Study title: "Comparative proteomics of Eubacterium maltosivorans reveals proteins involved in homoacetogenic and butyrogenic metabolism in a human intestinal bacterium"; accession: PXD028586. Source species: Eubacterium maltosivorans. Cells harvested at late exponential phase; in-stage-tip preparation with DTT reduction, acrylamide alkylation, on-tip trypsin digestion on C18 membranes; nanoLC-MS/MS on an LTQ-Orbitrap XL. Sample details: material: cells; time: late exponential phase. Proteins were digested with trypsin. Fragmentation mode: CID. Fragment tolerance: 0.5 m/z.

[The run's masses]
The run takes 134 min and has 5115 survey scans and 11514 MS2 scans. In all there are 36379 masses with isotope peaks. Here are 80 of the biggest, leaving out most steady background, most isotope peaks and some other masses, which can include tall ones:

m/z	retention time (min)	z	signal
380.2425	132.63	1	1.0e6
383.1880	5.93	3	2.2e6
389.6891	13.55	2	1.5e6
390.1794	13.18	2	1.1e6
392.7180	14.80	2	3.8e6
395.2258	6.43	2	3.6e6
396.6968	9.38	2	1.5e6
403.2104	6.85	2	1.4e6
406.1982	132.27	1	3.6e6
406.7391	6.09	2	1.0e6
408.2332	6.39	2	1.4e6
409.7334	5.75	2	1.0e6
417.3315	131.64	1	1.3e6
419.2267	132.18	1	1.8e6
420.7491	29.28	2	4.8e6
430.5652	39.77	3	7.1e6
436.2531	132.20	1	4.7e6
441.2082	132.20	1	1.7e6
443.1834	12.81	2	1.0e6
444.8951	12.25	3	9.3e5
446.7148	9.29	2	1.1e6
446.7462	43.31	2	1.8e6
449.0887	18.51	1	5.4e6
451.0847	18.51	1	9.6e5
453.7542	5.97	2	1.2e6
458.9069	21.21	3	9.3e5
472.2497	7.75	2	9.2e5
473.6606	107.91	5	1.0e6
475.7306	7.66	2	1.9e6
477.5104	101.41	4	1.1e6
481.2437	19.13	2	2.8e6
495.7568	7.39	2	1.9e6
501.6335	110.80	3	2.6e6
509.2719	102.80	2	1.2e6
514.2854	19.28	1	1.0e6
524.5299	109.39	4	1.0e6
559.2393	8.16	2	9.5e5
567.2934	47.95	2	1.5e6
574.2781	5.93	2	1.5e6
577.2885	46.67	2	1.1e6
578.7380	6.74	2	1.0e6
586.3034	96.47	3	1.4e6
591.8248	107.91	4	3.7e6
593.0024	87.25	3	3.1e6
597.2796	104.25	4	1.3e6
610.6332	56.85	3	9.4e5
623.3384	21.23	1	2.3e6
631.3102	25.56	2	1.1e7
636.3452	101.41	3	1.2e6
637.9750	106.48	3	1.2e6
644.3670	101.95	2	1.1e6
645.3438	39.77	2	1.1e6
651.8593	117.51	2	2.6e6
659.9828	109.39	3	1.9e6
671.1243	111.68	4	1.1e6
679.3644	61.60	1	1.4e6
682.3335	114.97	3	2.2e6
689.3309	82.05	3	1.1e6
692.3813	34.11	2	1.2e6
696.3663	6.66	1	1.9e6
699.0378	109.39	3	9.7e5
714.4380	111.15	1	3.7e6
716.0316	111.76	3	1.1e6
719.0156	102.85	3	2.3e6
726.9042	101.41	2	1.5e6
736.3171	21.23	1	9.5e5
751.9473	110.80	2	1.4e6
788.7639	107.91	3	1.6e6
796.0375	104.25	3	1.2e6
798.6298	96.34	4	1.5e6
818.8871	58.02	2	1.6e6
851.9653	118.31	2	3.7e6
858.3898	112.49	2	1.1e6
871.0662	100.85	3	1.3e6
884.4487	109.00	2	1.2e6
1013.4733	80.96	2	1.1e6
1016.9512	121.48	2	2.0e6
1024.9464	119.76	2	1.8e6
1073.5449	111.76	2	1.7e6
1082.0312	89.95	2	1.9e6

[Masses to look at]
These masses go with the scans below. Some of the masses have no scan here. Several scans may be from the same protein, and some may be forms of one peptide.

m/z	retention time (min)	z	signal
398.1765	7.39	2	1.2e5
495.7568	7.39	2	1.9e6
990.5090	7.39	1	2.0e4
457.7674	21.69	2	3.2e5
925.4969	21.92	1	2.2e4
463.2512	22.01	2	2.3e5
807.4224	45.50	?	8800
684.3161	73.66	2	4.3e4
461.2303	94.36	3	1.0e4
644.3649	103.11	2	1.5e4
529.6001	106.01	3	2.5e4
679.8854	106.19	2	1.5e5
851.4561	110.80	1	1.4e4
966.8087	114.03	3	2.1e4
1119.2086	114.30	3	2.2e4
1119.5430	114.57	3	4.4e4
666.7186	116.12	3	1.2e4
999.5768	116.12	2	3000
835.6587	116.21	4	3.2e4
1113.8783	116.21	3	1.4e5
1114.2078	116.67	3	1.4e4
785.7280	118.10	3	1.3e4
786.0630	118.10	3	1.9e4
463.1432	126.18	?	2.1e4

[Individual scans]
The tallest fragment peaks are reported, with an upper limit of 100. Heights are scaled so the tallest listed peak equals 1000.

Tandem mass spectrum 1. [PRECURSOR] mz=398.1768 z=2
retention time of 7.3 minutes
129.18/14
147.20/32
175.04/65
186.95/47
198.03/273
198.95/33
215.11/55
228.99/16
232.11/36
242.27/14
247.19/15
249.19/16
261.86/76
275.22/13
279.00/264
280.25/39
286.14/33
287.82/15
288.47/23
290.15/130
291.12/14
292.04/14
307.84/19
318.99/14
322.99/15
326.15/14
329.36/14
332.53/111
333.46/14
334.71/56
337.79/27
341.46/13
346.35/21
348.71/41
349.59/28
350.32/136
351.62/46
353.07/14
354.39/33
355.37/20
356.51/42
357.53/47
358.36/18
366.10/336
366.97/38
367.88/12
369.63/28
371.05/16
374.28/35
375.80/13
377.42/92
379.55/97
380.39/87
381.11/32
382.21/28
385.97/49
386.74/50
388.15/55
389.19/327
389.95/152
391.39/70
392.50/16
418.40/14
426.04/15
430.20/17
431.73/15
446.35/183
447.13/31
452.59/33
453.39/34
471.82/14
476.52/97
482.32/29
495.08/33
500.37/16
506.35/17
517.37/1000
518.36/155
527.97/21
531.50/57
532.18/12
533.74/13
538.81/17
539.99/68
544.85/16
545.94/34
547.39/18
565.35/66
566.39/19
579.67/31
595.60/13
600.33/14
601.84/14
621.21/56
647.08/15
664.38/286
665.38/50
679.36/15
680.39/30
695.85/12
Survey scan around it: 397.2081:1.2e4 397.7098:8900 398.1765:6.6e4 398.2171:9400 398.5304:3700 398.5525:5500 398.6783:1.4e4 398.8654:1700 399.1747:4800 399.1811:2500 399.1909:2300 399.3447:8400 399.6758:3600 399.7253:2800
Suggested sequence: MM[Oxidation]AGVDR
Assignment confidence: very high, 98%
Alternatives: none in contention
Protein: Uncharacterized protein (CPZ25_000625, A0A4P9C3F6)
Ion assignments: y1 175.04; b2 279.00; y2 290.15; y6^2 332.53; b3 350.32; y4 446.35; y5 517.37; y5 isotope 518.36; b6 621.21; y6 664.38; y6 isotope 665.38

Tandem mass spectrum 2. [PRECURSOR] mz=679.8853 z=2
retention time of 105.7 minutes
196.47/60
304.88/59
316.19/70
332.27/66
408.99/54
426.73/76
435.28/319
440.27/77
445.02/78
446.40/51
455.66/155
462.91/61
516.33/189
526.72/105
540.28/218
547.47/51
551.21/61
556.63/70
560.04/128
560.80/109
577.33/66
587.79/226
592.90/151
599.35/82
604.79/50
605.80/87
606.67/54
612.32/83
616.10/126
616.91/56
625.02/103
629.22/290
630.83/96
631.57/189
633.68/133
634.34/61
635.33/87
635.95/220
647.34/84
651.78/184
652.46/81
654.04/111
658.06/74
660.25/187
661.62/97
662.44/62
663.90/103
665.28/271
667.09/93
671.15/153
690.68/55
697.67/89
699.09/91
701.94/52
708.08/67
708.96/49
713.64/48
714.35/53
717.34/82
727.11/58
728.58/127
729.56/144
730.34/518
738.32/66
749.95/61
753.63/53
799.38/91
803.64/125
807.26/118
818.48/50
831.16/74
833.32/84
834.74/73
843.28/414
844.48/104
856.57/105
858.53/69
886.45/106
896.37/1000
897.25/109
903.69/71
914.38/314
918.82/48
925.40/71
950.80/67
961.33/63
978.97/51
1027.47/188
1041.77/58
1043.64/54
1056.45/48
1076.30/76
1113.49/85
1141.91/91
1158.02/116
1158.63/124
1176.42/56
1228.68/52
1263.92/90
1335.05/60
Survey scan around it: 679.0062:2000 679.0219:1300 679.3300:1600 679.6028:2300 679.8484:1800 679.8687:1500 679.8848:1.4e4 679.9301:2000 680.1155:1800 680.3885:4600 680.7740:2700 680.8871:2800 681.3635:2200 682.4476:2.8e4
Suggested sequence: ISDFPAVLAINKA
Assignment confidence: very high, 99%
Alternatives: none in contention
Protein: Uncharacterized protein (CPZ25_000625, A0A4P9C3F6)
Ion assignments: b3 316.19; y3 332.27; b4 462.91; y5 516.33; b5 560.04; y6-NH3 612.32; y6 629.22; y7 728.58; b7 730.34; y8 799.38; b8 843.28; b8 isotope 844.48; y9 896.37; y9 isotope 897.25; b9 914.38; b10 1027.47; y10 1043.64; y11 1158.63; y12-NH3 1228.68

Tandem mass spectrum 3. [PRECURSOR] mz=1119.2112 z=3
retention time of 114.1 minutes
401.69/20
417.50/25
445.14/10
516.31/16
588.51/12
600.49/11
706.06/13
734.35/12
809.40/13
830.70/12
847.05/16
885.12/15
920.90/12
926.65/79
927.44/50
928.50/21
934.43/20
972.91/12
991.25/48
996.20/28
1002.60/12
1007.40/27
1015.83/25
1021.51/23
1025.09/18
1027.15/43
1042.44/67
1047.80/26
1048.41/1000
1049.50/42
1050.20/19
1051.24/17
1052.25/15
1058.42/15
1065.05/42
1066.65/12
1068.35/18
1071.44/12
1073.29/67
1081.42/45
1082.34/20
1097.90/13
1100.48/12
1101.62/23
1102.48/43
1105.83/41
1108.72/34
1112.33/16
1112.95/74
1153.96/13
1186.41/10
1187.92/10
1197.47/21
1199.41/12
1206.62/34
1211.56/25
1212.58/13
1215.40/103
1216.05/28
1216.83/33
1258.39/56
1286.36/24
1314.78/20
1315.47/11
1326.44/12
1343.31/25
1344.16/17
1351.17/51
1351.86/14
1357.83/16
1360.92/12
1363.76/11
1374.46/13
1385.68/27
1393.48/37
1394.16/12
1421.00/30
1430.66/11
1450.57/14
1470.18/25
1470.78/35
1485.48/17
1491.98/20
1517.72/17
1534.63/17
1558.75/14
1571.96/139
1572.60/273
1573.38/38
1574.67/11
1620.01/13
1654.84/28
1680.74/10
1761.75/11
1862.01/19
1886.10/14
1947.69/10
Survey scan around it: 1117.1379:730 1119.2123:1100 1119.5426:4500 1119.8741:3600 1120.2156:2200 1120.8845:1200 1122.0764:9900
Suggested sequence: NVPM[Oxidation]NVGGGPLYGHSALGEDYVWPELAVNGAR
Assignment confidence: very high, 98%
Alternatives: none in contention
Protein: Uncharacterized protein (CPZ25_000625, A0A4P9C3F6)
Ion assignments: y4 417.50; y9 926.65; y30^3 1048.41; b21^2 1073.29; y31^3 1081.42; b23-H2O^2 1206.62; y11 1211.56; y11 isotope 1212.58; b23^2 or b12 1215.40; y24^2 1286.36; y26^2 1343.31; b27^2 1421.00; b28^2 1470.18; y30^2 1571.96

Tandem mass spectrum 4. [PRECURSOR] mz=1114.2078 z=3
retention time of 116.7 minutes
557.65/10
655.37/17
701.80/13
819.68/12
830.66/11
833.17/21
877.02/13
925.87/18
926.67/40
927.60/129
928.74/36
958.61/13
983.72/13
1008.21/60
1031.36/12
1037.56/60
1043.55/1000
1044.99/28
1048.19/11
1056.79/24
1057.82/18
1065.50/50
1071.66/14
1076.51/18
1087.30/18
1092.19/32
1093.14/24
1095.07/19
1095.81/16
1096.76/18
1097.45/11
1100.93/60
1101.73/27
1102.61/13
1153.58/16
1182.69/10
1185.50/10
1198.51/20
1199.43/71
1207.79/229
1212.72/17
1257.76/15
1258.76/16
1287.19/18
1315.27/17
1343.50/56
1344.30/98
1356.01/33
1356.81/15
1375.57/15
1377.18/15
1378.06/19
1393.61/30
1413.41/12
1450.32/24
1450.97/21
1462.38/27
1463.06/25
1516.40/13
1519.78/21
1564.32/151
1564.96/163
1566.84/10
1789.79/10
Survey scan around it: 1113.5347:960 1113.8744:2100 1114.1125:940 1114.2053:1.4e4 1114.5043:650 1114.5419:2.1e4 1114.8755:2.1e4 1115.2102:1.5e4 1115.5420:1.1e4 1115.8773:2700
Compared with scan 3, the neutral mass is about 15.01 Da lighter. Recurring here: that scan's y26^2. Shifted by that mass, divided by the ion's charge: that scan's b28^2 to 1462.38, y30^2 to 1564.32.
Suggested sequence: NVPMNVGGGPLYGHSALGEDYVWPELAVN[Deamidated]GAR
Assignment confidence: high, 90%
Alternatives: none in contention
Protein: Uncharacterized protein (CPZ25_000625, A0A4P9C3F6)
Ion assignments: y9 927.60; y9 isotope 928.74; b12 1199.43; b23^2 1207.79; y26^2 1343.50; b14 1393.61; y28^2 1450.32; b28^2 1462.38; b29^2 1519.78; y30^2 1564.32

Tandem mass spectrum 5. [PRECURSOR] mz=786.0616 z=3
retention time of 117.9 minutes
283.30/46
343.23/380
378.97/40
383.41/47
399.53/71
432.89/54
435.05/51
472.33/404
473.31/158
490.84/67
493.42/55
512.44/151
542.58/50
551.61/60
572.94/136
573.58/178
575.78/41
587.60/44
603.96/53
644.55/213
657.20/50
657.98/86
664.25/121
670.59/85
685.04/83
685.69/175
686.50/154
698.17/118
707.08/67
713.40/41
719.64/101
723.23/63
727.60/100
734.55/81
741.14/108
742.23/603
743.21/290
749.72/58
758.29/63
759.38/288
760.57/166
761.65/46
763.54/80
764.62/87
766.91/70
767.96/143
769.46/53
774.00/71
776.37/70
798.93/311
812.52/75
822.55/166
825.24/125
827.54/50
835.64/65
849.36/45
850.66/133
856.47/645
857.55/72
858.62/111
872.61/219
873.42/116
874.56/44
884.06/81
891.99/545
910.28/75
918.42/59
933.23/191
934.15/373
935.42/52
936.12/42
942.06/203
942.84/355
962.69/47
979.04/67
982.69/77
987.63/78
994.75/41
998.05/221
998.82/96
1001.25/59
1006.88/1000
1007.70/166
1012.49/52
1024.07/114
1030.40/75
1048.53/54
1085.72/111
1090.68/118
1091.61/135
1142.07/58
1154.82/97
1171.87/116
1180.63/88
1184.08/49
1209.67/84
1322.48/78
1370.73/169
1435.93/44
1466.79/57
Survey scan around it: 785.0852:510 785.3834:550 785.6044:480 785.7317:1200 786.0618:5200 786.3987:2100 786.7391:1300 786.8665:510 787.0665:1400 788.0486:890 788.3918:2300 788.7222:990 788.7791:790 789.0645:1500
Suggested sequence: ANELWRGPVTDMLIDATEPAR isolated at M+1
Assignment confidence: very high, 99%
Alternatives: none in contention
Protein: Uncharacterized protein (CPZ25_000625, A0A4P9C3F6)
Ion assignments: y3 343.23; y4 472.33; y4 isotope 473.31; y9^2 493.42; b9^2 512.44; y5 573.58; y6 644.55; y12-H2O^2 657.98; b13^2 742.23; y7 759.38; y7 isotope 760.57; b14^2 798.93; b7 827.54; b15^2 856.47; y8 872.61; y8 isotope 873.42; b16^2 891.99; b17^2 942.84; b18-H2O^2 998.05; b18^2 1006.88; y19^2 1085.72; b12 1370.73

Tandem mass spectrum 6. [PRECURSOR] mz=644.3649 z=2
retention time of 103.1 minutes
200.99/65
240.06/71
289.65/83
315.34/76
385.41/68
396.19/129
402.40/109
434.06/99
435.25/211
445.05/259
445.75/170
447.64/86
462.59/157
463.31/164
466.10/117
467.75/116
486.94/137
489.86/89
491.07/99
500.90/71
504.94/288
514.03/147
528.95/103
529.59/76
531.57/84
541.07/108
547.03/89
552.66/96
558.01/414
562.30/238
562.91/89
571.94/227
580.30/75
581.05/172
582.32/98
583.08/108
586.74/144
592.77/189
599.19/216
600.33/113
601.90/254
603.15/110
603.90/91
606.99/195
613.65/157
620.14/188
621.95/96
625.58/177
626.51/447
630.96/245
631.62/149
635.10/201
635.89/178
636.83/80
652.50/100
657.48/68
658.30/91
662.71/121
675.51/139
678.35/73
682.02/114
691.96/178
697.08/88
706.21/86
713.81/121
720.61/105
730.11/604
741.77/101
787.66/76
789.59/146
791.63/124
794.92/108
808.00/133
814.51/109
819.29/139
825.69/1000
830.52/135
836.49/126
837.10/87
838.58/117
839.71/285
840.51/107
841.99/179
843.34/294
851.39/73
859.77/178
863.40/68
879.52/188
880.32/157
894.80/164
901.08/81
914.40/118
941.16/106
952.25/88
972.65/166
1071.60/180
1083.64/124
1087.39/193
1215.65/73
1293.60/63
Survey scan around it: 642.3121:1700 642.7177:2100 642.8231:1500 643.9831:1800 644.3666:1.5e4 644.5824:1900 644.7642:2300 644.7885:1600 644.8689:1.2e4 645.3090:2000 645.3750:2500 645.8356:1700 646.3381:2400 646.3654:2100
Against scan 2, this peptide measures about 71.04 Da lighter. The peaks in common include that scan's b7, b8 and b9. Shifted by that mass: that scan's y6 to 558.01 (y5 here), y7 to 657.48 (y6 here), y9 to 825.69 (y8 here), y11 to 1087.39 (y10 here).
Suggested sequence: ISDFPAVLAINK
Assignment confidence: very high, 99%
Alternatives: none in contention
Protein: Uncharacterized protein (CPZ25_000625, A0A4P9C3F6)
Ion assignments: b2 200.99; y4 or b4-H2O 445.05; y5 558.01; b6 630.96; parent-H2O^2 635.10; y6 657.48; b7 730.11; y8 825.69; b8 843.34; b9 914.40; y10 1087.39

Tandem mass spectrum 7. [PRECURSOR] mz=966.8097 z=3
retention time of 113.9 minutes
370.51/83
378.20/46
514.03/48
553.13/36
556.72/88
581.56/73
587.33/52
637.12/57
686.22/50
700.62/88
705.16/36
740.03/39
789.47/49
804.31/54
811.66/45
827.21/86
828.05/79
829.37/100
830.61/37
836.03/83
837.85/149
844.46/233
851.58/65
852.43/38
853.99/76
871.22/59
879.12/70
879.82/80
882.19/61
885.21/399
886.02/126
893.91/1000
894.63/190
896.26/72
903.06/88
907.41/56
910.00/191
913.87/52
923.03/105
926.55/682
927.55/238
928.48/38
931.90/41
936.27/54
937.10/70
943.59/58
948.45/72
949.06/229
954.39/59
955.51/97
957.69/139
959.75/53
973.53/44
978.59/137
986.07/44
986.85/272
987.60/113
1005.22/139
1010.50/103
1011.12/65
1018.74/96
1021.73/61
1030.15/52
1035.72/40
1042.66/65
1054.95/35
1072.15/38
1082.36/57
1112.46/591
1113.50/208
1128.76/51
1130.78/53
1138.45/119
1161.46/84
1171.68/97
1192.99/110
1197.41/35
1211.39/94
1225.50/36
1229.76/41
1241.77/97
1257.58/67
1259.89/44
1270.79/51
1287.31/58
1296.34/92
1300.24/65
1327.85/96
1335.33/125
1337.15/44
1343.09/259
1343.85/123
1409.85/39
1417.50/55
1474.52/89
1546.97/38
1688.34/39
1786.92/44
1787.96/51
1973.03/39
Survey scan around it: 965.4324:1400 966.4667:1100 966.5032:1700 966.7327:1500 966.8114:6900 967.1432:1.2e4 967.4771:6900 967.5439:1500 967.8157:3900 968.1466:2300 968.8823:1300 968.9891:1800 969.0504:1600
Compared with scan 4, the neutral mass is about 442.19 Da lighter. Recurring here: scan 4's y26^2. Shifted by that mass, divided by the ion's charge: that scan's b23^2 to 986.85 (b19^2 here), b28^2 to 1241.77 (b24^2 here).
Suggested sequence: NVGGGPLYGHSALGEDYVWPELAVNGAR
Assignment confidence: high, 90%
Alternatives: none in contention
Protein: Uncharacterized protein (CPZ25_000625, A0A4P9C3F6)
Ion assignments: y10^2 556.72; y6 587.33; y8 829.37; b17^2 844.46; b18^2 893.91; y9 926.55; y9 isotope 927.55; b19^2 986.85; b20^2 1035.72; y19^2 1042.66; y10 1112.46; y10 isotope 1113.50; y11 1211.39; b24^2 1241.77; y23^2 1257.58; y26^2 1343.09; b18 1786.92; b18 isotope 1787.96; b19 1973.03

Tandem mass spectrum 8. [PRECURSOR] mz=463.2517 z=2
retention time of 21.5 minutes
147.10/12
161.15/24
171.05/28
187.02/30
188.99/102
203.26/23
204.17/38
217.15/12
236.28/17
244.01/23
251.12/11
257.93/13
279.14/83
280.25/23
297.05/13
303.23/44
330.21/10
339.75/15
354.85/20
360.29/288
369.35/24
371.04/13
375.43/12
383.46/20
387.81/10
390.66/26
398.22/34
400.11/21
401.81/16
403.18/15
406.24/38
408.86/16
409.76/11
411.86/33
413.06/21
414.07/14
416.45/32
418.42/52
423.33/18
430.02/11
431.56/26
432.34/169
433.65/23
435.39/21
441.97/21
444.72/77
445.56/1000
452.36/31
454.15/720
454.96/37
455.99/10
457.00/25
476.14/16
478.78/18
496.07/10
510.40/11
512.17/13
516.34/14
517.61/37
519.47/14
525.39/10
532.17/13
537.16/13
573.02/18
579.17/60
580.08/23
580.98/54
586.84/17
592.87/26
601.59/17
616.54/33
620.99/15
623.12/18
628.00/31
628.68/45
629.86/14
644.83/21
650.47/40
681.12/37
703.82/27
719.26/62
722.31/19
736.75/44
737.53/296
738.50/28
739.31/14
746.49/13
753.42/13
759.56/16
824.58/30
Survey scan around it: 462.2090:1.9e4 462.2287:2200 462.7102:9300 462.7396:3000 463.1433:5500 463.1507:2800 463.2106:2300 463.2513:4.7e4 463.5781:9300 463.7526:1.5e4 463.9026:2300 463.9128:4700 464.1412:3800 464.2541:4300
Suggested sequence: TSSAYLVGK
Assignment confidence: very high, 99%
Alternatives: none in contention
Protein: Uncharacterized protein (CPZ25_000625, A0A4P9C3F6)
Ion assignments: a2 161.15; b2-H2O 171.05; b2 188.99; y2 204.17; y3 303.23; y7-H2O^2 360.29; y4 416.45; parent-H2O^2 454.15; y6 650.47; y7 737.53; y7 isotope 738.50; y8 824.58

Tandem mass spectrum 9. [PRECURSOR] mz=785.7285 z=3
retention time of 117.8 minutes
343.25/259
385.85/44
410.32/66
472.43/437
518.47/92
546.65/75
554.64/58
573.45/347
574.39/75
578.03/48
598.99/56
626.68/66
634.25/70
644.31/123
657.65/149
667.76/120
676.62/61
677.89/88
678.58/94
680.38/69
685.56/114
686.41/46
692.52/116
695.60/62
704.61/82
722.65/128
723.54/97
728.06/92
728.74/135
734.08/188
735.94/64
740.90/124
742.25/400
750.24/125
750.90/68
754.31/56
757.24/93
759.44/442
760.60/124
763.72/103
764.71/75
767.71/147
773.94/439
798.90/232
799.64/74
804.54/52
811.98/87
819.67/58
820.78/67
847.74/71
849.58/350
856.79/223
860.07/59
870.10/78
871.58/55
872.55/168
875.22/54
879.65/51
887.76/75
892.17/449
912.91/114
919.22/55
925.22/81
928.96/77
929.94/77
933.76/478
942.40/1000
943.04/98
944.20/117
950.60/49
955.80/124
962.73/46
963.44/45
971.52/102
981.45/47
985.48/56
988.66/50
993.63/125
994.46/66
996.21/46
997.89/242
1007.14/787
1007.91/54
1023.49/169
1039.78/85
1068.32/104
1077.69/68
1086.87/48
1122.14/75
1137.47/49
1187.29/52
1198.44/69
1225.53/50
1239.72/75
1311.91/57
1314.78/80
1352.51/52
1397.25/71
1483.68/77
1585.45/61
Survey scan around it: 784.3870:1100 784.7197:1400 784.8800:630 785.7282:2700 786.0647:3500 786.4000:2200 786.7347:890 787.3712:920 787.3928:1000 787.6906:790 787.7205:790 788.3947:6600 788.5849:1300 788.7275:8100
Suggested sequence: ANELWRGPVTDMLIDATEPAR
Assignment confidence: very high, 99%
Alternatives: none in contention
Protein: Uncharacterized protein (CPZ25_000625, A0A4P9C3F6)
Ion assignments: y3 343.25; b6^2 385.85; b4-H2O 410.32; y4 472.43; y5 573.45; y5 isotope 574.39; y6 644.31; b13^2 742.25; y7 759.44; y7 isotope 760.60; b14^2 798.90; b15^2 856.79; y16^2 871.58; y8 872.55; b16^2 892.17; b17-H2O^2 933.76; b17^2 942.40; y17-H2O^2 955.80; y9 985.48; b18^2 1007.14; b9 1023.49; b11 1239.72; b13 1483.68

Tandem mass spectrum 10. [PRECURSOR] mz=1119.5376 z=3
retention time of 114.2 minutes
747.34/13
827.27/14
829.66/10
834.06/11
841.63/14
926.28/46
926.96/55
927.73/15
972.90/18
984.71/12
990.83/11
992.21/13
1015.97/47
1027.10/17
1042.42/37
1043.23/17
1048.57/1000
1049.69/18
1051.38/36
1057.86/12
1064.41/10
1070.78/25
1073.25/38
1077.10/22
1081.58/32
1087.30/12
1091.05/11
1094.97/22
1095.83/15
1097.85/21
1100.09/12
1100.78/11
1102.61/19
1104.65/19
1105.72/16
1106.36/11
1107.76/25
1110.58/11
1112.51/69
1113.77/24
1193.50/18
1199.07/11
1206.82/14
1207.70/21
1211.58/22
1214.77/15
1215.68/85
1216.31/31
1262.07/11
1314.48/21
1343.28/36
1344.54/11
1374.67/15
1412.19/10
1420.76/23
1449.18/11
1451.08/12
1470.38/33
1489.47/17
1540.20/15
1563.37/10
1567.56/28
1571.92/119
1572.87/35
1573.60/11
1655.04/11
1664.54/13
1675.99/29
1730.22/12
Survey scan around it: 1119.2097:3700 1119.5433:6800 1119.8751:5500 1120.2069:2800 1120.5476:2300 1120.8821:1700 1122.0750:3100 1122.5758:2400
Suggested sequence: NVPM[Oxidation]NVGGGPLYGHSALGEDYVWPELAVNGAR isolated at M+1
Assignment confidence: low, 55%
Alternatives: NVPM[Oxidation]N[Deamidated]VGGGPLYGHSALGEDYVWPELAVNGAR - very low, 15%; N[Deamidated]VPM[Oxidation]NVGGGPLYGHSALGEDYVWPELAVNGAR - very low, 15%
Protein: Uncharacterized protein (CPZ25_000625, A0A4P9C3F6)
Ion assignments for the first candidate: y9 926.28; y29^3 1015.97; y30^3 1048.57; b21^2 1073.25; y10 1112.51; y11 1211.58; b23^2 or b12 1215.68; y25^2 1314.48; y26^2 1343.28; b27^2 1420.76; b28^2 1470.38; b16 1567.56; y30^2 1571.92

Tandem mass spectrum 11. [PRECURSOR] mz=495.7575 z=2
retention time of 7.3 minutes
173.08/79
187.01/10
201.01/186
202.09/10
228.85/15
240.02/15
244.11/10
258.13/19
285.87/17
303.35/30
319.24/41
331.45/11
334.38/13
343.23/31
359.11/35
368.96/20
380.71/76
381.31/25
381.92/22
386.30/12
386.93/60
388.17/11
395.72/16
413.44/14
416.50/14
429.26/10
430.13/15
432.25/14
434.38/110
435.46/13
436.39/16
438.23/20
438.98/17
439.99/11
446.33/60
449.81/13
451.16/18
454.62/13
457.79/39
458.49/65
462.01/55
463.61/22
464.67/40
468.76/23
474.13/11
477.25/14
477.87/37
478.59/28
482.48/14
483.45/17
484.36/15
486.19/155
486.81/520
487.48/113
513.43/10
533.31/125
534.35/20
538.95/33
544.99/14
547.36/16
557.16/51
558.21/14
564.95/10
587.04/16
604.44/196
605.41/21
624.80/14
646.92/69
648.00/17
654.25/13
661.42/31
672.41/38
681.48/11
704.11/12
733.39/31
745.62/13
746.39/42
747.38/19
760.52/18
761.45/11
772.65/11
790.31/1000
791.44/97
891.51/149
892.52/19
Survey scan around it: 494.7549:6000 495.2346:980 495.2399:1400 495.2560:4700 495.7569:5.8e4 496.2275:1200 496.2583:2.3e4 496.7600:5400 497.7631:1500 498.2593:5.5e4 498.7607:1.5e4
Suggested sequence: VTGEAVDTAK
Assignment confidence: very high, 99%
Alternatives: none in contention
Protein: Uncharacterized protein (CPZ25_000625, A0A4P9C3F6)
Ion assignments: a2 173.08; b2 201.01; y3 319.24; a4 359.11; y4 434.38; y4 isotope 435.46; y9^2 446.33; parent-H2O^2 486.81; y5 533.31; y5 isotope 534.35; b6 557.16; b6 isotope 558.21; y6 604.44; y6 isotope 605.41; b7 672.41; y7 733.39; y8 790.31; y8 isotope 791.44; y9 891.51; y9 isotope 892.52

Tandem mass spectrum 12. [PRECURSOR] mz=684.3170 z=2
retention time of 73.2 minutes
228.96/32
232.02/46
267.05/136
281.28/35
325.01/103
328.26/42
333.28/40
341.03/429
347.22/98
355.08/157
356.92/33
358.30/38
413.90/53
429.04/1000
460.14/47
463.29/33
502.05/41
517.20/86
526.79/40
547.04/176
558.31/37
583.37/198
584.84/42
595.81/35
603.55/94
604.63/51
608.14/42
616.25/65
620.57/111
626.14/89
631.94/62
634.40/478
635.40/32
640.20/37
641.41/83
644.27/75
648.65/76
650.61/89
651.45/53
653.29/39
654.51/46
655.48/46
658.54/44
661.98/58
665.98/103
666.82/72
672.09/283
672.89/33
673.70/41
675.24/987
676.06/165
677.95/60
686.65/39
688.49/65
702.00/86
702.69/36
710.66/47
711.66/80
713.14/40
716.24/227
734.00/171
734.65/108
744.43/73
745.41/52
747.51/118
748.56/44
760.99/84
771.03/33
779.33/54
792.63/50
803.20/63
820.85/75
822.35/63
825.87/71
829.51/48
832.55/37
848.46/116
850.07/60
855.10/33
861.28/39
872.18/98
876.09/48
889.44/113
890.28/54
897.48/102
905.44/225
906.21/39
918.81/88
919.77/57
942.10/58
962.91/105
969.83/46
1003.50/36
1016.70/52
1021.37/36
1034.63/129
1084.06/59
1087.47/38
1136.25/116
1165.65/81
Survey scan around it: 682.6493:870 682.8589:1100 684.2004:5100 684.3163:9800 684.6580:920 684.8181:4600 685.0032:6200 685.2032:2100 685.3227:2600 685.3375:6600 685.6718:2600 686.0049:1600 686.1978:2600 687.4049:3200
Suggested sequence: AMMEGTLSSLDGR
Assignment confidence: very high, 99%
Alternatives: none in contention
Protein: Uncharacterized protein (CPZ25_000625, A0A4P9C3F6)
Ion assignments: y2 232.02; y3 347.22; y4 460.14; b4 463.29; y11^2 583.37; y6-H2O 616.25; y6 634.40; y6 isotope 635.40; parent-H2O^2 675.24; b7-H2O 716.24; y7 747.51; y7 isotope 748.56; y8 848.46; y9 905.44; b10-H2O 1003.50; b10 1021.37; y10 1034.63; y11 1165.65

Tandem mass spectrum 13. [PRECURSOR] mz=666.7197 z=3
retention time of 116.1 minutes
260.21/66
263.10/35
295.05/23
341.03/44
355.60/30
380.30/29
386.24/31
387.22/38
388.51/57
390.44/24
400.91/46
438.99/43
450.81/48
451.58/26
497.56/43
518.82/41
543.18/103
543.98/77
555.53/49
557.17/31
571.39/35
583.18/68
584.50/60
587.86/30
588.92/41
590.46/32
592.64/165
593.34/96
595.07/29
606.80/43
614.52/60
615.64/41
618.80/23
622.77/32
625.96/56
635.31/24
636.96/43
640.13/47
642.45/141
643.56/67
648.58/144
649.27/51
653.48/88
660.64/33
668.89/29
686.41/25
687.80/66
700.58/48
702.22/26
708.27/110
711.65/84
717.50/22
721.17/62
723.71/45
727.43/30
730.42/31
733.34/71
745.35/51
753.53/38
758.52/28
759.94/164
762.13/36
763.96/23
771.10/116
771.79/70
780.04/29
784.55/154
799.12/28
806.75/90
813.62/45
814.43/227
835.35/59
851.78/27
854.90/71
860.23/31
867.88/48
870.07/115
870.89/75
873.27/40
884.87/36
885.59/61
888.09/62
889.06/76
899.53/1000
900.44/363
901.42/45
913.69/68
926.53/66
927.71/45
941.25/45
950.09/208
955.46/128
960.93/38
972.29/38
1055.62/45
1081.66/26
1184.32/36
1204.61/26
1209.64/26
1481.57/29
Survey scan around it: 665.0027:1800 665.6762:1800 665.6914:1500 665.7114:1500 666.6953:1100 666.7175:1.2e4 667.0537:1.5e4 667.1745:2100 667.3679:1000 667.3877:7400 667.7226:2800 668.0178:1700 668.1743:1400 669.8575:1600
Suggested sequence: VTGEAVDTAKLVGDVGLILK
Assignment confidence: very high, 99%
Alternatives: none in contention
Protein: Uncharacterized protein (CPZ25_000625, A0A4P9C3F6)
Ion assignments: y2 260.21; b4 387.22; y5 or b11^2 543.18; b6 557.17; b12^2 592.64; y6 642.45; y6 isotope 643.56; y15^2 771.10; y16^2 806.75; y8 814.43; b18^2 870.07; y18^2 899.53; y9 913.69; b19^2 926.53; y19^2 950.09; b10-NH3 955.46

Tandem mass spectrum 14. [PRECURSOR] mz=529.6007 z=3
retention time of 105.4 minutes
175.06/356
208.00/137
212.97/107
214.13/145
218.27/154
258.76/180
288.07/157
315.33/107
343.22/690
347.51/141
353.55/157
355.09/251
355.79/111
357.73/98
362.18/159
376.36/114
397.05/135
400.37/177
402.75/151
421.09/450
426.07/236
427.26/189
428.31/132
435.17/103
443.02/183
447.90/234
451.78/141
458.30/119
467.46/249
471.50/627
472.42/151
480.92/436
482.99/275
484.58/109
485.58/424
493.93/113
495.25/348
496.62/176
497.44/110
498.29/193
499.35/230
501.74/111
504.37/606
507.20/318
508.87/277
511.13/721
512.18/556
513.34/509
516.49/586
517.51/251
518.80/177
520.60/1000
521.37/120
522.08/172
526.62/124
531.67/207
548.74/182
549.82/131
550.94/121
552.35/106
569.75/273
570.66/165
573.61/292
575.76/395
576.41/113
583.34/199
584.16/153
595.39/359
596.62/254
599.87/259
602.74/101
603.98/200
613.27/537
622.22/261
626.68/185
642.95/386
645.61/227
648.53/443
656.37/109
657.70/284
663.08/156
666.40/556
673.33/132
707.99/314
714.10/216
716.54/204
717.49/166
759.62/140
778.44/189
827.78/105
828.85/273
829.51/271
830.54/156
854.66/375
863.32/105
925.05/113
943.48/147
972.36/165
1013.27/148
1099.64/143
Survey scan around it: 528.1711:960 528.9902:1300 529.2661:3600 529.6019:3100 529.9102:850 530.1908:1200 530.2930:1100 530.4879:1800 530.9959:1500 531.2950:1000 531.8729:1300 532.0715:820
Suggested sequence: GPVTDMLIDATEPAR isolated at M+1
Assignment confidence: very high, 99%
Alternatives: none in contention
Protein: Uncharacterized protein (CPZ25_000625, A0A4P9C3F6)
Ion assignments: y1 175.06; y3 343.22; b4 355.09; b7^2 357.73; b10^2 507.20; b12-H2O^2 613.27; b12^2 622.22; y13^2 716.54

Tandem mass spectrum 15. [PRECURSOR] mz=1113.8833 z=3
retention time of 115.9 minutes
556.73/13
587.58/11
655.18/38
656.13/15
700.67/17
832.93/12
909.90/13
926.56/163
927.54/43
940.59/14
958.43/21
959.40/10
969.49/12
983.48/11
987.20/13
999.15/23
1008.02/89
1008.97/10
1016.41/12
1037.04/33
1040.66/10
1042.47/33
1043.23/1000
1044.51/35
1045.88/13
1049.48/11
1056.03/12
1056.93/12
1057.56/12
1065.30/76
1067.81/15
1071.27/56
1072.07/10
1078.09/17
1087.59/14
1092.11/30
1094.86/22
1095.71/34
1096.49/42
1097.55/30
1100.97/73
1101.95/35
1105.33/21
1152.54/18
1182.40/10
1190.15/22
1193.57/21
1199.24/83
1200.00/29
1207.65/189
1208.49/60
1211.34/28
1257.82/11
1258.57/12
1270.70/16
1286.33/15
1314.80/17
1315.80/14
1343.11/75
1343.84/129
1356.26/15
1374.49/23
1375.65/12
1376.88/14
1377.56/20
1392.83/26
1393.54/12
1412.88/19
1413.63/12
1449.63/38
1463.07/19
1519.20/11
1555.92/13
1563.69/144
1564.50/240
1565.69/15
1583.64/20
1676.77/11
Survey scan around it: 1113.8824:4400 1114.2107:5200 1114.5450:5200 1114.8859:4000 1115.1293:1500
Against scan 3, this peptide measures about 15.98 Da lighter. Recurring here: that scan's y9 and y26^2. Moved by the same mass, divided by the ion's charge: that scan's b21^2 to 1065.30, y30^2 to 1563.69.
Suggested sequence: NVPMNVGGGPLYGHSALGEDYVWPELAVNGAR
Assignment confidence: very high, 99%
Alternatives: none in contention
Protein: Uncharacterized protein (CPZ25_000625, A0A4P9C3F6)
Ion assignments: b6 655.18; b6 isotope 656.13; y9 926.56; y9 isotope 927.54; y19^2 1042.47; b21^2 1065.30; y20^2 1071.27; y11-H2O 1193.57; b23^2 1207.65; y26^2 1343.11; y12 1374.49; y12 isotope 1375.65; y27^2 1392.83; y28^2 1449.63; y30^2 1563.69

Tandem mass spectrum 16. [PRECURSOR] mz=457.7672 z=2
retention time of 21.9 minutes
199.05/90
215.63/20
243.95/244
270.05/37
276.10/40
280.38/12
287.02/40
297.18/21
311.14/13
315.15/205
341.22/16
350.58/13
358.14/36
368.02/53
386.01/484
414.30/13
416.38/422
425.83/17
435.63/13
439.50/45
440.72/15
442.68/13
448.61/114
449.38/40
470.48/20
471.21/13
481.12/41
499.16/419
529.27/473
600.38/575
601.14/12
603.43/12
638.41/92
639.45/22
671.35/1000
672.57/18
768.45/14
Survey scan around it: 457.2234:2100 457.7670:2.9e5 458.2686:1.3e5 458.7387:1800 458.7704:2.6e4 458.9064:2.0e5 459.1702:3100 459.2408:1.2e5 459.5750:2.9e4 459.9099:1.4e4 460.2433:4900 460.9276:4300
Suggested sequence: SGVAAIPTAK
Assignment confidence: very high, 99%
Alternatives: none in contention
Protein: Uncharacterized protein (CPZ25_000625, A0A4P9C3F6)
Ion assignments: b3 243.95; a4 287.02; b4-H2O 297.18; b4 315.15; a5 358.14; b5-H2O 368.02; b5 or y8^2 386.01; y4 416.38; parent-H2O^2 448.61; b6-H2O 481.12; b6 499.16; y5 529.27; y6 600.38; y7 671.35

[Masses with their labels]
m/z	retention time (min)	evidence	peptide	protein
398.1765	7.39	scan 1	MM[Oxidation]AGVDR	Uncharacterized protein (A0A4P9C3F6)
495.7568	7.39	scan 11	VTGEAVDTAK	Uncharacterized protein (A0A4P9C3F6)
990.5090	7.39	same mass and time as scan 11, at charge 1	VTGEAVDTAK	Uncharacterized protein (A0A4P9C3F6)
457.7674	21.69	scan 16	SGVAAIPTAK	Uncharacterized protein (A0A4P9C3F6)
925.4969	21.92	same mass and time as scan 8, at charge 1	TSSAYLVGK	Uncharacterized protein (A0A4P9C3F6)
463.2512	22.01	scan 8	TSSAYLVGK	Uncharacterized protein (A0A4P9C3F6)
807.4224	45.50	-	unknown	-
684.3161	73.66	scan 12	AMMEGTLSSLDGR	Uncharacterized protein (A0A4P9C3F6)
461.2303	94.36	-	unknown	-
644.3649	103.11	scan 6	ISDFPAVLAINK	Uncharacterized protein (A0A4P9C3F6)
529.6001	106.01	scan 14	GPVTDMLIDATEPAR isolated at M+1	Uncharacterized protein (A0A4P9C3F6)
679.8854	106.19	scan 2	ISDFPAVLAINKA	Uncharacterized protein (A0A4P9C3F6)
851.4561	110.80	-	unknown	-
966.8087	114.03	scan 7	NVGGGPLYGHSALGEDYVWPELAVNGAR	Uncharacterized protein (A0A4P9C3F6)
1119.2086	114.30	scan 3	NVPM[Oxidation]NVGGGPLYGHSALGEDYVWPELAVNGAR	Uncharacterized protein (A0A4P9C3F6)
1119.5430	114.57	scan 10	NVPM[Oxidation]NVGGGPLYGHSALGEDYVWPELAVNGAR isolated at M+1 (modification uncertain)	Uncharacterized protein (A0A4P9C3F6)
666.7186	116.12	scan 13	VTGEAVDTAKLVGDVGLILK	Uncharacterized protein (A0A4P9C3F6)
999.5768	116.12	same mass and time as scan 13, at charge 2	VTGEAVDTAKLVGDVGLILK	Uncharacterized protein (A0A4P9C3F6)
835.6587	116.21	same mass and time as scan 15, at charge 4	NVPMNVGGGPLYGHSALGEDYVWPELAVNGAR	Uncharacterized protein (A0A4P9C3F6)
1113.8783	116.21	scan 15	NVPMNVGGGPLYGHSALGEDYVWPELAVNGAR	Uncharacterized protein (A0A4P9C3F6)
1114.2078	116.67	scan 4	NVPMNVGGGPLYGHSALGEDYVWPELAVN[Deamidated]GAR	Uncharacterized protein (A0A4P9C3F6)
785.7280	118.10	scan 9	ANELWRGPVTDMLIDATEPAR	Uncharacterized protein (A0A4P9C3F6)
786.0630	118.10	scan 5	ANELWRGPVTDMLIDATEPAR isolated at M+1	Uncharacterized protein (A0A4P9C3F6)
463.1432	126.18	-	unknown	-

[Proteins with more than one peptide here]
- Scans 1, 2, 3, 4, 5, 6, 7, 8, 9, 10, 11, 12, 13, 14, 15 and 16: 12 peptides of Uncharacterized protein (CPZ25_000625, A0A4P9C3F6). These scans cover residues 124-140, 145-201, 251-259, 275-294 and 383-403 of its 593 residues.